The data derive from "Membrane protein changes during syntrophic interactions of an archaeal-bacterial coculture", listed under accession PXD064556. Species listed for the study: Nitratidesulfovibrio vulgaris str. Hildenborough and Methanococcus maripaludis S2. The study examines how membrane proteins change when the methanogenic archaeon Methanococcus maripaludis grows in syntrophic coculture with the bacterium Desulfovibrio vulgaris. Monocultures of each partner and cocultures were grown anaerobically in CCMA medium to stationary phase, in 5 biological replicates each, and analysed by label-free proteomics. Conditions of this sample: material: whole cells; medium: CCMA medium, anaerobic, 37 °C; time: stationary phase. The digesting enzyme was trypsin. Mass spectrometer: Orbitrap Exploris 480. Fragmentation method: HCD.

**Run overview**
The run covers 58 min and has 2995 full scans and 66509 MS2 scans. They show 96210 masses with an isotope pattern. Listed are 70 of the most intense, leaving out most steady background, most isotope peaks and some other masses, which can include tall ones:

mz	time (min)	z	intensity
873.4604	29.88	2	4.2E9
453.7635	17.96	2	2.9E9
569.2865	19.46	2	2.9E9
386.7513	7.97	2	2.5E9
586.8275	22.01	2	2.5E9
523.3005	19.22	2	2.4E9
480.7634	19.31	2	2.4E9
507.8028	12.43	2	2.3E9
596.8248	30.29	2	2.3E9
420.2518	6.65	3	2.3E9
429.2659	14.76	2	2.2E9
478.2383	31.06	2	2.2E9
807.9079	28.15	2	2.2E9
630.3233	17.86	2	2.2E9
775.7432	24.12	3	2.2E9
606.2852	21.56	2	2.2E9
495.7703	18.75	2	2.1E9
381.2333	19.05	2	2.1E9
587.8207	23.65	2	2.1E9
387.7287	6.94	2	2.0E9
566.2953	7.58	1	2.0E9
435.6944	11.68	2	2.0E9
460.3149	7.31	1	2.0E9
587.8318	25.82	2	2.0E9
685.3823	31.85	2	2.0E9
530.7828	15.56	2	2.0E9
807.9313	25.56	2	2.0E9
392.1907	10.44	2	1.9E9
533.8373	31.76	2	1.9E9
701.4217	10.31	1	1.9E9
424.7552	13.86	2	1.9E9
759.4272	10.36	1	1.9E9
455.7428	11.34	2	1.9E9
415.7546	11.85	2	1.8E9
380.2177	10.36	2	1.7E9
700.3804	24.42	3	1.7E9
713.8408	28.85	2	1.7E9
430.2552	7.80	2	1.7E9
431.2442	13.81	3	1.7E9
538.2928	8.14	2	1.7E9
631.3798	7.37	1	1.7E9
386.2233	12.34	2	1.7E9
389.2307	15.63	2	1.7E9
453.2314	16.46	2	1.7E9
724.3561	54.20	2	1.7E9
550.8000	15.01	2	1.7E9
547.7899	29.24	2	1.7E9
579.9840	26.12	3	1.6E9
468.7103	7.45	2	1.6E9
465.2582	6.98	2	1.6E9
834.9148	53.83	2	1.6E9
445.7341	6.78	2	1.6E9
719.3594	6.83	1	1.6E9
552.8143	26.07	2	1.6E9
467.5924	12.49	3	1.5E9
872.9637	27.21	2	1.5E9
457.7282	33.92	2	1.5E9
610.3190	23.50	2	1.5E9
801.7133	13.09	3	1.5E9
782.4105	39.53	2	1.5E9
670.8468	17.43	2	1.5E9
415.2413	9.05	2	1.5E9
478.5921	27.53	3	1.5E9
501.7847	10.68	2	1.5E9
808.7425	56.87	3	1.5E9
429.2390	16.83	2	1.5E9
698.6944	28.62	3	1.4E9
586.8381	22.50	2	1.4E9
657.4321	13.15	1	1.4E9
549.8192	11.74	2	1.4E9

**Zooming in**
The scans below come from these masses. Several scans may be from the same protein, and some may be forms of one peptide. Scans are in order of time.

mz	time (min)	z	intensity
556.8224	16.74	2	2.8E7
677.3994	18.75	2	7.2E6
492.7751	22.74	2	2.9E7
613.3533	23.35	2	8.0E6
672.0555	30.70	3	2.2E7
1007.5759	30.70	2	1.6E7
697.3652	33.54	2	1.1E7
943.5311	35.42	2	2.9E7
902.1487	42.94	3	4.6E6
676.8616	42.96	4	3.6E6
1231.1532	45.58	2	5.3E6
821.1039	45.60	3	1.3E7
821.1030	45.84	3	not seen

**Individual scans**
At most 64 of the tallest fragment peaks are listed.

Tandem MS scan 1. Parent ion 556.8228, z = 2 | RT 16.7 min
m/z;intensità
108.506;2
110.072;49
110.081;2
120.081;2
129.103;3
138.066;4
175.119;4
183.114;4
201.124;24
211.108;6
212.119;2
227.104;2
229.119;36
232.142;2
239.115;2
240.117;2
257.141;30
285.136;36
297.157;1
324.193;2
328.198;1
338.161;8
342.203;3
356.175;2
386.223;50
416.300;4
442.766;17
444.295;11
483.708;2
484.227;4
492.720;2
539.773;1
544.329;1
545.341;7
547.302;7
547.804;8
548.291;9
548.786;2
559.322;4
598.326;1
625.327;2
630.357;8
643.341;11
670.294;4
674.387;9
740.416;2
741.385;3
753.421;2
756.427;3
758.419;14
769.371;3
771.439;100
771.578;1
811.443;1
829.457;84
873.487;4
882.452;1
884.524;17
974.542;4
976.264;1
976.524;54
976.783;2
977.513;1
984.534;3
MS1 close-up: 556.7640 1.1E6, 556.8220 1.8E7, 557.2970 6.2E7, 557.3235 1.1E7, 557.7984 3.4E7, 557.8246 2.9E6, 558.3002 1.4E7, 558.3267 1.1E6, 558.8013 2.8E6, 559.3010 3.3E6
What it could be: {"EVLPEELRK": "high, 99%"}
Explained peaks:
mz,ion
129.103,y1-H2O
201.124,a2
211.108,b2-H2O
227.104,int. PE
229.119,b2
324.193,b3-H2O
342.203,b3
386.223,y6^2
416.300,y3
442.766,y7^2
545.341,y4
674.387,y5
753.421,y6-H2O
771.439,y6
884.524,y7
Probable co-eluting peptide: HFAQADVLGR/2 at m/z 557.30, with y1 175.119, y2 232.142, b2 285.136, b3 356.175, y4 444.295, y5 559.322, y6 630.357, b6 670.294, y7 758.419, b7 769.371, y8 829.457, b8 882.452, y9 976.524

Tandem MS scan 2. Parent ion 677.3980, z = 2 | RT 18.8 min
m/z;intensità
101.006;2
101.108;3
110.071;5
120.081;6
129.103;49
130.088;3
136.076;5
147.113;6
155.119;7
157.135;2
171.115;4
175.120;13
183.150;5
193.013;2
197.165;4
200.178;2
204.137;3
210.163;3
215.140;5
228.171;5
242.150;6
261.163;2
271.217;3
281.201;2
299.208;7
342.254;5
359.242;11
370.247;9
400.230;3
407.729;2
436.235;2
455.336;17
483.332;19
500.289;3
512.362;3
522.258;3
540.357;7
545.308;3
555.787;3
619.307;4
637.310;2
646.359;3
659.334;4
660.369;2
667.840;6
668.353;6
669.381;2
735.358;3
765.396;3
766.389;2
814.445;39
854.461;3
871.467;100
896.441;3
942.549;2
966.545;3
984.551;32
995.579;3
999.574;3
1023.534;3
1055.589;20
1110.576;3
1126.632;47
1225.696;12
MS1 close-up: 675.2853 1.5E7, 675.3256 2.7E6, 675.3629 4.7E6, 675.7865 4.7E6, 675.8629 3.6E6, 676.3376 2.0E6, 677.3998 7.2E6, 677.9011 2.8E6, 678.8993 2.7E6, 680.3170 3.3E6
What it could be: {"KVAAIGPATADALR": "high, 99%"}
Explained peaks:
mz,ion
101.108,a1
171.115,int. VA
175.120,y1
200.178,a2
210.163,b2-H2O
228.171,b2
242.150,int. VAA
271.217,a3
281.201,b3-H2O
299.208,b3
342.254,a4
359.242,y3
370.247,b4
407.729,y8^2
436.235,y9^2
455.336,a5
483.332,b5
540.357,b6
545.308,y5
646.359,y6
814.445,y8
871.467,y9
966.545,y10-H2O
984.551,y10
1055.589,y11
1126.632,y12
1225.696,y13

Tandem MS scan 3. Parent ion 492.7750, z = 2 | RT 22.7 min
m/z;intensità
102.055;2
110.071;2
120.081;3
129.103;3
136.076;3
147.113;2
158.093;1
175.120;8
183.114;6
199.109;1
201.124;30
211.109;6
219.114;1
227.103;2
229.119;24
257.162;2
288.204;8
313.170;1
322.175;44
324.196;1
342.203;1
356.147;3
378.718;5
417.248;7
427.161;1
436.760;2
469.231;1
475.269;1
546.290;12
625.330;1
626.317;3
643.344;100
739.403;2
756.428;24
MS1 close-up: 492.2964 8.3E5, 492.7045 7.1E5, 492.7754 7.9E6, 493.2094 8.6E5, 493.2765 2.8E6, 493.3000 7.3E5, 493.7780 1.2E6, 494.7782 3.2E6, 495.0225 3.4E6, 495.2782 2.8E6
Relative to scan 1, the neutral mass is about 128.10 Da lighter. The peaks in common include that scan's b2 and b3. Shifted by that mass, divided by the ion's charge: that scan's y3 to 288.204 (y2 here), y4 to 417.248 (y3 here), y5 to 546.290 (y4 here), y6 to 643.344 (y5 here), y6^2 to 322.175 (y5^2 here).
What it could be: {"EVLPEELR": "fairly high, 95%"}
Explained peaks:
mz,ion
102.055,a1
158.093,y1-NH3
175.120,y1
199.109,int. PE-CO
201.124,a2
211.109,b2-H2O
227.103,int. PE
229.119,b2
288.204,y2
313.170,y5-H2O^2
322.175,y5^2
324.196,b3-H2O
342.203,b3
356.147,int. PEE
378.718,y6^2
417.248,y3
469.231,int. LPEE
546.290,y4
625.330,y5-H2O
626.317,y5-NH3
643.344,y5
739.403,y6-NH3
756.428,y6

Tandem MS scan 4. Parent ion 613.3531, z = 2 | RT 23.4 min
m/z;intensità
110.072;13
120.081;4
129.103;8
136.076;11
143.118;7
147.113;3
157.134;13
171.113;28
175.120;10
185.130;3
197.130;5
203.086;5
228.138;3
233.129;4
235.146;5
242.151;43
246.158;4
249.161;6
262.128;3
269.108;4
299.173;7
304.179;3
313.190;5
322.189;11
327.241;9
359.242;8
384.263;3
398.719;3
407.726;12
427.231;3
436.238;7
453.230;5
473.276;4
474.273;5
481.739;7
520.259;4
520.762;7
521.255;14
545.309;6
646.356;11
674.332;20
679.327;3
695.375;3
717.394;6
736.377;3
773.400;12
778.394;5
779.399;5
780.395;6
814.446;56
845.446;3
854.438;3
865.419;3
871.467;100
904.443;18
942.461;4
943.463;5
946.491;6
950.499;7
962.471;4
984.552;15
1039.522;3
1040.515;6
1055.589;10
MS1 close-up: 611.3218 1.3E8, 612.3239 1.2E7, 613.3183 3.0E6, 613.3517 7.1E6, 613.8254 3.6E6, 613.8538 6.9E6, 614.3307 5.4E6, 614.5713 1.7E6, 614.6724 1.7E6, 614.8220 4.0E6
Against scan 2, the neutral mass is about 128.09 Da lighter. The peaks in common include that scan's y5, y6, y8, y8^2, y9, y9^2, y10 and y11. Moved by the same mass: that scan's b3 to 171.113 (b2 here), b4 to 242.151 (b3 here).
What it could be: {"VAAIGPATADALR": "high, 99%"}
Explained peaks:
mz,ion
143.118,a2
157.134,int. AI-CO
171.113,b2
175.120,y1
185.130,int. AI
242.151,b3
313.190,int. AAIG
359.242,y3
398.719,y8-H2O^2
407.726,y8^2
427.231,y9-H2O^2
436.238,y9^2
474.273,y4
545.309,y5
646.356,y6
717.394,y7
814.446,y8
854.438,y9-NH3
871.467,y9
984.552,y10
1055.589,y11

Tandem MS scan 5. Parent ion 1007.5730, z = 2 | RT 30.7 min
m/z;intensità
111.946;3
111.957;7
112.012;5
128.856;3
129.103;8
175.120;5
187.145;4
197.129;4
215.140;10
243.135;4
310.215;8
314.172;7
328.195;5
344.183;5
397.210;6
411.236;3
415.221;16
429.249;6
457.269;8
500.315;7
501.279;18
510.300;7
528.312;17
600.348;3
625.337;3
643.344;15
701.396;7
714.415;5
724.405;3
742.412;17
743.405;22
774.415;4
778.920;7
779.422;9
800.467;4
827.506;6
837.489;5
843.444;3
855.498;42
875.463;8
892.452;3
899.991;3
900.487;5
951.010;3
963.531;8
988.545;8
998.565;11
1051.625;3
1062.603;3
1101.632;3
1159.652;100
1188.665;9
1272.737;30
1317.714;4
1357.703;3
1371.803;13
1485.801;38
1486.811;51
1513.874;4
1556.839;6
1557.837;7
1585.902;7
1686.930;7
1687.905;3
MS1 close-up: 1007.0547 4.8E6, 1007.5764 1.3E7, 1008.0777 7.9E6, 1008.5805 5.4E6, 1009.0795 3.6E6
What it could be: {"KAGATVDVLPVYVTVPSAAR": "high, 99%"}
Explained peaks:
mz,ion
175.120,y1
197.129,int. PV
310.215,int. VLP
314.172,int. VDV
328.195,b4
411.236,b5-H2O
415.221,int. TVDV
429.249,b5
501.279,y5
510.300,b6-H2O
528.312,b6
600.348,y6
625.337,b7-H2O
643.344,b7
701.396,y7
714.415,a8
724.405,b8-H2O
742.412,b8
800.467,y8
827.506,a9
837.489,b9-H2O
855.498,b9
963.531,y9
998.565,p-H2O^2
1051.625,b11
1062.603,y10
1159.652,y11
1272.737,y12
1371.803,y13
1513.874,b15
1585.902,y15

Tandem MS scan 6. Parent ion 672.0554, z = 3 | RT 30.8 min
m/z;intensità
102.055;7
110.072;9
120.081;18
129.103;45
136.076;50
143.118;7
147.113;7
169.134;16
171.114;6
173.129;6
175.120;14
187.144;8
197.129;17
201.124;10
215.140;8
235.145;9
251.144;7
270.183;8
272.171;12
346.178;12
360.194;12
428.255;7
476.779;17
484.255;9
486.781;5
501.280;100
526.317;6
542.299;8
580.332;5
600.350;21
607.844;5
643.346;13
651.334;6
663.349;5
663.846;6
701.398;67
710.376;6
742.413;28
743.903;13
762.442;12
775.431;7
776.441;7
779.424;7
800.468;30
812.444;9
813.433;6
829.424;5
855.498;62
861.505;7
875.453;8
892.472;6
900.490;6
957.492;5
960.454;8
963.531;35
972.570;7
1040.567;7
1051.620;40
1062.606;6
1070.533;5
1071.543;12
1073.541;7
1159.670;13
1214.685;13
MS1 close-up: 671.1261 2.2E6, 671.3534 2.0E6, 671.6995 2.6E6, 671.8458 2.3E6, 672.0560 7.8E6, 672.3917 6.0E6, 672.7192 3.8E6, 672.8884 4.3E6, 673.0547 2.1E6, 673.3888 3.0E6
Same neutral mass as scan 5, at another charge and at about the same time. Shared peaks include scan 5's b11, y1, y5, y6, y7, y8, y9 and y10.
What it could be: {"KAGATVDVLPVYVTVPSAAR": "high, 99%"}
Explained peaks:
mz,ion
120.081,b3-H2O^2
136.076,immonium Y
169.134,int. PV-CO
173.129,int. TV-CO
175.120,y1
197.129,int. PV
201.124,int. TV
251.144,y5^2
360.194,int. PVY
428.255,b9^2
476.779,b10^2
484.255,y5-NH3
501.280,y5
526.317,b11^2
580.332,y11^2
600.350,y6
607.844,b12^2
643.346,b7
701.398,y7
742.413,b8
800.468,y8
855.498,b9
963.531,y9
1051.620,b11
1062.606,y10
1214.685,b12

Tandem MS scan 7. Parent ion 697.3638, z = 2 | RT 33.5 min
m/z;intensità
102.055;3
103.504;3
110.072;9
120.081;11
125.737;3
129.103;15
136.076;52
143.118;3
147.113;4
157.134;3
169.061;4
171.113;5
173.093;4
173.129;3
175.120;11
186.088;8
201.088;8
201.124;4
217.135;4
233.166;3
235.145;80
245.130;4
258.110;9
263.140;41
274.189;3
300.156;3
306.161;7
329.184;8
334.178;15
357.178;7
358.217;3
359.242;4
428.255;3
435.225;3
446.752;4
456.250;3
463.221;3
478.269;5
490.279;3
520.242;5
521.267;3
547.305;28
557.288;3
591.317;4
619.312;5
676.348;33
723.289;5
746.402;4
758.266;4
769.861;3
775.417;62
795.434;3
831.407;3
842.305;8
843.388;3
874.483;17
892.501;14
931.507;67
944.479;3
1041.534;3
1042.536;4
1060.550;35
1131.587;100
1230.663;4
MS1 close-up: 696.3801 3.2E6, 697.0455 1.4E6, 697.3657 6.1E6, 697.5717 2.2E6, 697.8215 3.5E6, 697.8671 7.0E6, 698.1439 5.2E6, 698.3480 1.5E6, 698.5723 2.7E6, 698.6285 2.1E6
What it could be: {"YVAEGVVEGMLAR": "high, 99%"}
Explained peaks:
mz,ion
102.055,immonium E
136.076,immonium Y
143.118,int. VA-CO
171.113,int. VA
173.093,int. AE-CO
175.120,y1
201.088,int. AE
235.145,a2
245.130,b2-H2O
258.110,int. AEG
263.140,b2
300.156,int. VAE
334.178,b3
357.178,int. VAEG
359.242,y3
435.225,a4
463.221,b4
490.279,y4
520.242,b5
547.305,y5
557.288,y11-H2O^2
591.317,a6
619.312,b6
676.348,y6
775.417,y7
874.483,y8
931.507,y9
1042.536,y10-H2O
1060.550,y10
1131.587,y11
1230.663,y12

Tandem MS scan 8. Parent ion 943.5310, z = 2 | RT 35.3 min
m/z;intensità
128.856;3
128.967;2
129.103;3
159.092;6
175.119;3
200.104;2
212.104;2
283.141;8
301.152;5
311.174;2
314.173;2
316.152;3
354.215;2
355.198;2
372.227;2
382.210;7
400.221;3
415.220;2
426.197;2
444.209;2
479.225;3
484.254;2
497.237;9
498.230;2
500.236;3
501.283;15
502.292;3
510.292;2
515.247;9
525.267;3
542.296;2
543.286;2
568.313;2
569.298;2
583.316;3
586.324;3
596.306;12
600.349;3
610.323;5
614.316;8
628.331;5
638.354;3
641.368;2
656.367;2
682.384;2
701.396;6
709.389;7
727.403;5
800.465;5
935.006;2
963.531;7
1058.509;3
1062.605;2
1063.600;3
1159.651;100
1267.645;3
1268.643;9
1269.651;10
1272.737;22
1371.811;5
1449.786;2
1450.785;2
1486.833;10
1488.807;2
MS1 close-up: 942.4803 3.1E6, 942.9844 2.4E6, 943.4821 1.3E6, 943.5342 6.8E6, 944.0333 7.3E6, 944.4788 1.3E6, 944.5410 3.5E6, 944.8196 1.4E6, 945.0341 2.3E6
Against scan 5, the neutral mass is about 128.08 Da lighter. Shared peaks include scan 5's y6, y7, y8, y9, y10, y11, y12 and y13. Shifted by that mass: that scan's b6 to 400.221 (b5 here), b7 to 515.247 (b6 here), b8 to 614.316 (b7 here), b9 to 727.403 (b8 here).
What it could be: {"AGATVDVLPVYVTVPSAAR": "high, 99%"}
Explained peaks:
mz,ion
175.119,y1
200.104,b3
283.141,b4-H2O
301.152,b4
314.173,int. VDV
316.152,int. TVD
355.198,int. VPSA
372.227,a5
382.210,b5-H2O
400.221,b5
415.220,int. TVDV
484.254,y5-NH3
497.237,b6-H2O
501.283,y5
515.247,b6
586.324,a7
596.306,b7-H2O
600.349,y6
614.316,b7
701.396,y7
709.389,b8-H2O
727.403,b8
800.465,y8
935.006,p-NH3^2
963.531,y9
1062.605,y10
1063.600,y10 iso1
1159.651,y11
1272.737,y12
1371.811,y13
1486.833,y14

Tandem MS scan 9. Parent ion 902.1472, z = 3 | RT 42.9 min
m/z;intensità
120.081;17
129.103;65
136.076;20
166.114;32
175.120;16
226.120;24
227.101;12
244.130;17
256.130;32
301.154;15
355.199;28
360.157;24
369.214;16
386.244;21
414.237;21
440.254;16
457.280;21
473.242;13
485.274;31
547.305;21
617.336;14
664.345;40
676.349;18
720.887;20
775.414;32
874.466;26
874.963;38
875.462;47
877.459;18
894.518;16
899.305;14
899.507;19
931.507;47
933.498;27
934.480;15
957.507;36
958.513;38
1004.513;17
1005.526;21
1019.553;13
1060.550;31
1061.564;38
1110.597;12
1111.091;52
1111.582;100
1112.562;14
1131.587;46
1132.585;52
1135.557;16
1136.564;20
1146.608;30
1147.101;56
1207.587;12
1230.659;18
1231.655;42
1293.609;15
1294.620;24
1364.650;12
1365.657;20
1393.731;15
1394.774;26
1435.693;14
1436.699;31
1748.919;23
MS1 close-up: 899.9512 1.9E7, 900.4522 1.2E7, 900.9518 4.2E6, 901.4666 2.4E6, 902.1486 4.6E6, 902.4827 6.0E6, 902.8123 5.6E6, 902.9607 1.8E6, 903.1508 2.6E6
Compared with scan 7, this peptide measures about 1310.71 Da heavier. The peaks in common include scan 7's y1, y5, y6, y7, y9, y10, y11 and y12.
What it could be: {"DKGIAPDFIPEKYVAEGVVEGMLAR": "high, 99%"}
Explained peaks:
mz,ion
120.081,immonium F
136.076,immonium Y
175.120,y1
226.120,b2-H2O
227.101,b2-NH3
244.130,b2
301.154,b3
355.199,int. PEK
360.157,int. PDF
386.244,a4
414.237,b4
457.280,a5
473.242,int. PDFI
485.274,b5
547.305,y5
617.336,int. PEKYV
676.349,y6
775.414,y7
931.507,y9
957.507,b9
958.513,b9 iso1
1060.550,y10
1131.587,y11
1132.585,y11 iso1
1230.659,y12
1393.731,y13
Probable co-eluting peptide: SPAIAASAMATVDELSGGR/2 at m/z 902.46, with b3 256.130, b4 369.214, b5 440.254, y13 1293.609, y14 1364.650, y15 1435.693

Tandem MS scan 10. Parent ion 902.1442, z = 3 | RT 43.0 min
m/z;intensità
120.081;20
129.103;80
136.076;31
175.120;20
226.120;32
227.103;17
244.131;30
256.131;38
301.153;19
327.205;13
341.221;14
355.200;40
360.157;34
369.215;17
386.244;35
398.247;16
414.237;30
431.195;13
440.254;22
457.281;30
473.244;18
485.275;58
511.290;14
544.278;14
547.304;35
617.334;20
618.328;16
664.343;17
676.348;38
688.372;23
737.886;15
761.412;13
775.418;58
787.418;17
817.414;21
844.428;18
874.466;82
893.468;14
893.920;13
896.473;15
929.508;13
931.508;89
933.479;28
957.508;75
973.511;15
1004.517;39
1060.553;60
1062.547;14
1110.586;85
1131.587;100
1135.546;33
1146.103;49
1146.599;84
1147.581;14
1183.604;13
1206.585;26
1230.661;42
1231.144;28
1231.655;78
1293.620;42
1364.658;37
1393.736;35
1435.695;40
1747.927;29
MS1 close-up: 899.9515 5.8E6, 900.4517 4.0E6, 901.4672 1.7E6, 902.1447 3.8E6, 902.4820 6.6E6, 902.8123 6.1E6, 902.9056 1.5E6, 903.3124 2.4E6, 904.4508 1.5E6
The same precursor as scan 9 and at about the same time. Shared peaks include that scan's y5, y6, y7, y9, y10, y11, y12 and y13.
What it could be: {"DKGIAPDFIPEKYVAEGVVEGMLAR": "high, 99%"}
Explained peaks:
mz,ion
120.081,immonium F
136.076,immonium Y
175.120,y1
226.120,b2-H2O
227.103,b2-NH3
244.131,b2
301.153,b3
355.200,int. PEK
360.157,int. PDF
386.244,a4
414.237,b4
431.195,int. APDF
457.281,a5
473.244,int. PDFI
485.275,b5
547.304,y5
617.334,int. PEKYV
676.348,y6
688.372,int. PEKYVA
737.886,b13^2
761.412,y14^2
775.418,y7
787.418,b14^2
817.414,y15-NH3^2
844.428,b8
874.466,y16^2
896.473,p-NH3^3
929.508,a9
931.508,y9
957.508,b9
1060.553,y10
1110.586,y20^2
1131.587,y11
1146.103,y21^2
1146.599,y21^2 iso1
1183.604,b11
1230.661,y12
1231.144,y23^2
1231.655,y23^2 iso1
1393.736,y13
1747.927,y16
Probable co-eluting peptide: SPAIAASAMATVDELSGGR/2 at m/z 902.46, with b3 256.131, b4 369.215, b5 440.254, b6 511.290, y6 618.328, y11 1135.546, y12 1206.585, y13 1293.620, y14 1364.658, y15 1435.695

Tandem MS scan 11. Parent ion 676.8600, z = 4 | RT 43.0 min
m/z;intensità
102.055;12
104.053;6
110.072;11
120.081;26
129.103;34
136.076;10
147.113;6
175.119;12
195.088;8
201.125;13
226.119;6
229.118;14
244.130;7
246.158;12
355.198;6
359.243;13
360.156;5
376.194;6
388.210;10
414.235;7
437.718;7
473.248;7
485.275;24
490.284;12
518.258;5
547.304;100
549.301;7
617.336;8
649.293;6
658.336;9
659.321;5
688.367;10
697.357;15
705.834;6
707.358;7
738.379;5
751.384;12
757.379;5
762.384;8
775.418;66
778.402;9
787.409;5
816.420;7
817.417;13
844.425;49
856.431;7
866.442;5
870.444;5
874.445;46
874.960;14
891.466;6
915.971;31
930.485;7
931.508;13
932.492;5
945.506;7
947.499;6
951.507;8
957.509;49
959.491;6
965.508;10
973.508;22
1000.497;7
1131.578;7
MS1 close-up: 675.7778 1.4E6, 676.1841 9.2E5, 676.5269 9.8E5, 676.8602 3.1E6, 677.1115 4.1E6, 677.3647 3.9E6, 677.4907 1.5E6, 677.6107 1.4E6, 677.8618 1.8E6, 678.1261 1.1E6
Same neutral mass as scan 10, in a different charge state and at about the same time. The peaks in common include scan 10's b5, b8, b9, y1, y5, y7, y9 and y11.
What it could be: {"DKGIAPDFIPEKYVAEGVVEGMLAR": "high, 99%"}
Explained peaks:
mz,ion
102.055,immonium E
104.053,immonium M
120.081,immonium F
136.076,immonium Y
175.119,y1
201.125,int. VE-CO
226.119,b2-H2O
229.118,int. VE
244.130,b2
246.158,y2
355.198,int. PEK
359.243,y3
360.156,int. PDF
388.210,y7^2
414.235,b4
485.275,b5
490.284,y4
547.304,y5
617.336,int. PEKYV
658.336,y6-H2O
659.321,y6-NH3
688.367,y13-H2O^2
697.357,b7
775.418,y7
817.417,y15-NH3^2
844.425,b8
915.971,b17^2
931.508,y9
957.509,b9
965.508,b18^2
1131.578,y11

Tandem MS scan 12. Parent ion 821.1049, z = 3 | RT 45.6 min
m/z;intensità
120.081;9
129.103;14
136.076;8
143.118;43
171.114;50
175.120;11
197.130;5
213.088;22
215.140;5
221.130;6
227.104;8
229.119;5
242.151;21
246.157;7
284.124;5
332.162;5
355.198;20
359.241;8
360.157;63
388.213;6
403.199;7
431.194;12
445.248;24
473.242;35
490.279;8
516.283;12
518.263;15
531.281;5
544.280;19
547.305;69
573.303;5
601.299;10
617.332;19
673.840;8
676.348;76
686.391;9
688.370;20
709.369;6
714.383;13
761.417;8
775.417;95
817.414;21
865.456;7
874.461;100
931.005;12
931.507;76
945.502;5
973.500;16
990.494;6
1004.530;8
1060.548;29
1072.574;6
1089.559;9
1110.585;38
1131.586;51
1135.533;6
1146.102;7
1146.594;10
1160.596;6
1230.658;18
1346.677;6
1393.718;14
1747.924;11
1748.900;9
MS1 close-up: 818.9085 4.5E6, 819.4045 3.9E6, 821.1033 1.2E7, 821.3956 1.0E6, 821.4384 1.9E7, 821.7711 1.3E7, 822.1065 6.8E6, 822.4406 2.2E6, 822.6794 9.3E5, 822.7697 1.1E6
Relative to scan 10, this peptide measures about 243.12 Da lighter. The peaks in common include that scan's y11, y12, y13, y14^2, y16, y16^2, y20^2 and y21^2. Shifted by that mass: scan 10's b4 to 171.114 (b2 here), b5 to 242.151 (b3 here), b8 to 601.299 (b6 here), b9 to 714.383 (b7 here).
What it could be: {"GIAPDFIPEKYVAEGVVEGMLAR": "high, 99%"}
Explained peaks:
mz,ion
120.081,immonium F
136.076,immonium Y
143.118,a2
171.114,b2
175.120,y1
213.088,int. PD
227.104,int. PE
229.119,int. VE
242.151,b3
246.157,y2
284.124,int. APD
355.198,int. PEK
359.241,y3
360.157,int. PDF
388.213,y7^2
431.194,int. APDF
473.242,int. PDFI
490.279,y4
518.263,int. PEKY
547.305,y5
573.303,a6
601.299,b6
617.332,int. PEKYV
676.348,y6
686.391,a7
688.370,int. PEKYVA
714.383,b7
761.417,y14^2
775.417,y7
817.414,y15-NH3^2
865.456,y16-H2O^2
874.461,y16^2
931.005,y17^2
931.507,y9
1004.530,y18^2
1060.548,y10
1110.585,y20^2
1131.586,y11
1146.102,y21^2
1146.594,y21^2 iso1
1230.658,y12
1393.718,y13
1747.924,y16

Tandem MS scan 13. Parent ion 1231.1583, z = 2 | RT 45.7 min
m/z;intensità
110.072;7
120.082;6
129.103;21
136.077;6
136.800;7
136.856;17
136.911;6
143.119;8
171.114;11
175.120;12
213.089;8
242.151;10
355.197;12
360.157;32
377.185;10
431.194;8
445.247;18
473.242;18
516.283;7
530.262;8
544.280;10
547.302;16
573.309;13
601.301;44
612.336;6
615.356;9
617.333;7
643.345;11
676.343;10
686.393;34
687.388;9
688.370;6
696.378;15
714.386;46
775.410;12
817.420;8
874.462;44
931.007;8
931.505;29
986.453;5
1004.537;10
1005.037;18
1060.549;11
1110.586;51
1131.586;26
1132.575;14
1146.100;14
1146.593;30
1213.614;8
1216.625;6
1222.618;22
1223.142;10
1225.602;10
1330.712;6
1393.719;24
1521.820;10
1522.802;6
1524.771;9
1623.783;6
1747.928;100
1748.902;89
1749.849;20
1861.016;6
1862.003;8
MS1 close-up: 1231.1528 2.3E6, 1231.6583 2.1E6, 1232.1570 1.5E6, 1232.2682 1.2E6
Same neutral mass as scan 12, at another charge and at about the same time. The peaks in common include that scan's y11, y13, y16, y16^2, y17^2, y18^2, y20^2 and y21^2.
What it could be: {"GIAPDFIPEKYVAEGVVEGMLAR": "high, 99%"}
Explained peaks:
mz,ion
120.082,immonium F
136.077,immonium Y
143.119,a2
171.114,b2
175.120,y1
213.089,int. PD
242.151,b3
355.197,int. PEK
360.157,int. PDF
431.194,int. APDF
473.242,int. PDFI
547.302,y5
573.309,a6
601.301,b6
617.333,int. PEKYV
676.343,y6
686.393,a7
688.370,y13-H2O^2
696.378,b7-H2O
714.386,b7
775.410,y7
817.420,y15-NH3^2
874.462,y16^2
931.007,y17^2
931.505,y9
1004.537,y18^2
1005.037,y18^2 iso1
1060.549,y10
1110.586,y20^2
1131.586,y11
1146.100,y21^2
1146.593,y21^2 iso1
1213.614,b11-H2O
1222.618,p-NH3^2
1330.712,b12
1393.719,y13
1521.820,y14
1747.928,y16
1861.016,y17

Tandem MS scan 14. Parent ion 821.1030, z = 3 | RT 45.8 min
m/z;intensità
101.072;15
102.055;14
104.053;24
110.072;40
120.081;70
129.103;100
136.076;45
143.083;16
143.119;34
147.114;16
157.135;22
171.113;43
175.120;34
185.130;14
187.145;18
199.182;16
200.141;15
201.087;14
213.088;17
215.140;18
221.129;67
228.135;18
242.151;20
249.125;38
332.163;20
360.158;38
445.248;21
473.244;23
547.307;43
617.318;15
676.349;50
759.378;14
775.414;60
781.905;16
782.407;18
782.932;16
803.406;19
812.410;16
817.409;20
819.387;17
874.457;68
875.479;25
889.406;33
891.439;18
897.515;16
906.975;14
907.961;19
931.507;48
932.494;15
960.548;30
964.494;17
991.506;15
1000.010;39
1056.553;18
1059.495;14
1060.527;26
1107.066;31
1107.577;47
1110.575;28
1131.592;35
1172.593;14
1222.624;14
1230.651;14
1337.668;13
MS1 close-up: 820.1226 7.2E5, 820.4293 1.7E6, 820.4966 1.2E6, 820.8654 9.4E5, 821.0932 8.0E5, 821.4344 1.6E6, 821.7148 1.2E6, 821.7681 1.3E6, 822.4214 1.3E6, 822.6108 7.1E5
The same precursor as scan 12 and at about the same time. Shared peaks include scan 12's y5, y6, y7, y9, y11, y12, y16^2 and y20^2.
What it could be: {"GIAPDFIPEKYVAEGVVEGMLAR": "high, 99%"}
Explained peaks:
mz,ion
102.055,immonium E
104.053,immonium M
120.081,immonium F
136.076,immonium Y
143.119,a2
171.113,b2
175.120,y1
242.151,b3
360.158,int. PDF
473.244,int. PDFI
547.307,y5
676.349,y6
775.414,y7
817.409,y15-NH3^2
874.457,y16^2
931.507,y9
1110.575,y20^2
1131.592,y11
1230.651,y12

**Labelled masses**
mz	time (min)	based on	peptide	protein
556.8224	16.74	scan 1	EVLPEELRK	uroporphyrinogen-III C-methyltransferase (Q72E45)
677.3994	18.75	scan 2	KVAAIGPATADALR	uroporphyrinogen-III C-methyltransferase (Q72E45)
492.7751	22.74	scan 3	EVLPEELR	uroporphyrinogen-III C-methyltransferase (Q72E45)
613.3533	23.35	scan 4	VAAIGPATADALR	uroporphyrinogen-III C-methyltransferase (Q72E45)
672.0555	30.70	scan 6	KAGATVDVLPVYVTVPSAAR	uroporphyrinogen-III C-methyltransferase (Q72E45)
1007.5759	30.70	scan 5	KAGATVDVLPVYVTVPSAAR	uroporphyrinogen-III C-methyltransferase (Q72E45)
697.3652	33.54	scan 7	YVAEGVVEGMLAR	uroporphyrinogen-III C-methyltransferase (Q72E45)
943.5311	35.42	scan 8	AGATVDVLPVYVTVPSAAR	uroporphyrinogen-III C-methyltransferase (Q72E45)
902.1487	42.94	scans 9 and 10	DKGIAPDFIPEKYVAEGVVEGMLAR	uroporphyrinogen-III C-methyltransferase (Q72E45)
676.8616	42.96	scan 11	DKGIAPDFIPEKYVAEGVVEGMLAR	uroporphyrinogen-III C-methyltransferase (Q72E45)
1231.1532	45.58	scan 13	GIAPDFIPEKYVAEGVVEGMLAR	uroporphyrinogen-III C-methyltransferase (Q72E45)
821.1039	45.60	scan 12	GIAPDFIPEKYVAEGVVEGMLAR	uroporphyrinogen-III C-methyltransferase (Q72E45)
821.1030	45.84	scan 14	GIAPDFIPEKYVAEGVVEGMLAR	uroporphyrinogen-III C-methyltransferase (Q72E45)

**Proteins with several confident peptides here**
- Scans 1, 2, 3, 4, 5, 6, 7, 8, 9, 10, 11, 12, 13 and 14: 9 peptides of uroporphyrinogen-III C-methyltransferase (DVU_0734, Q72E45, Nitratidesulfovibrio vulgaris). These scans cover residues 336-374 and 391-418 of its 503 residues.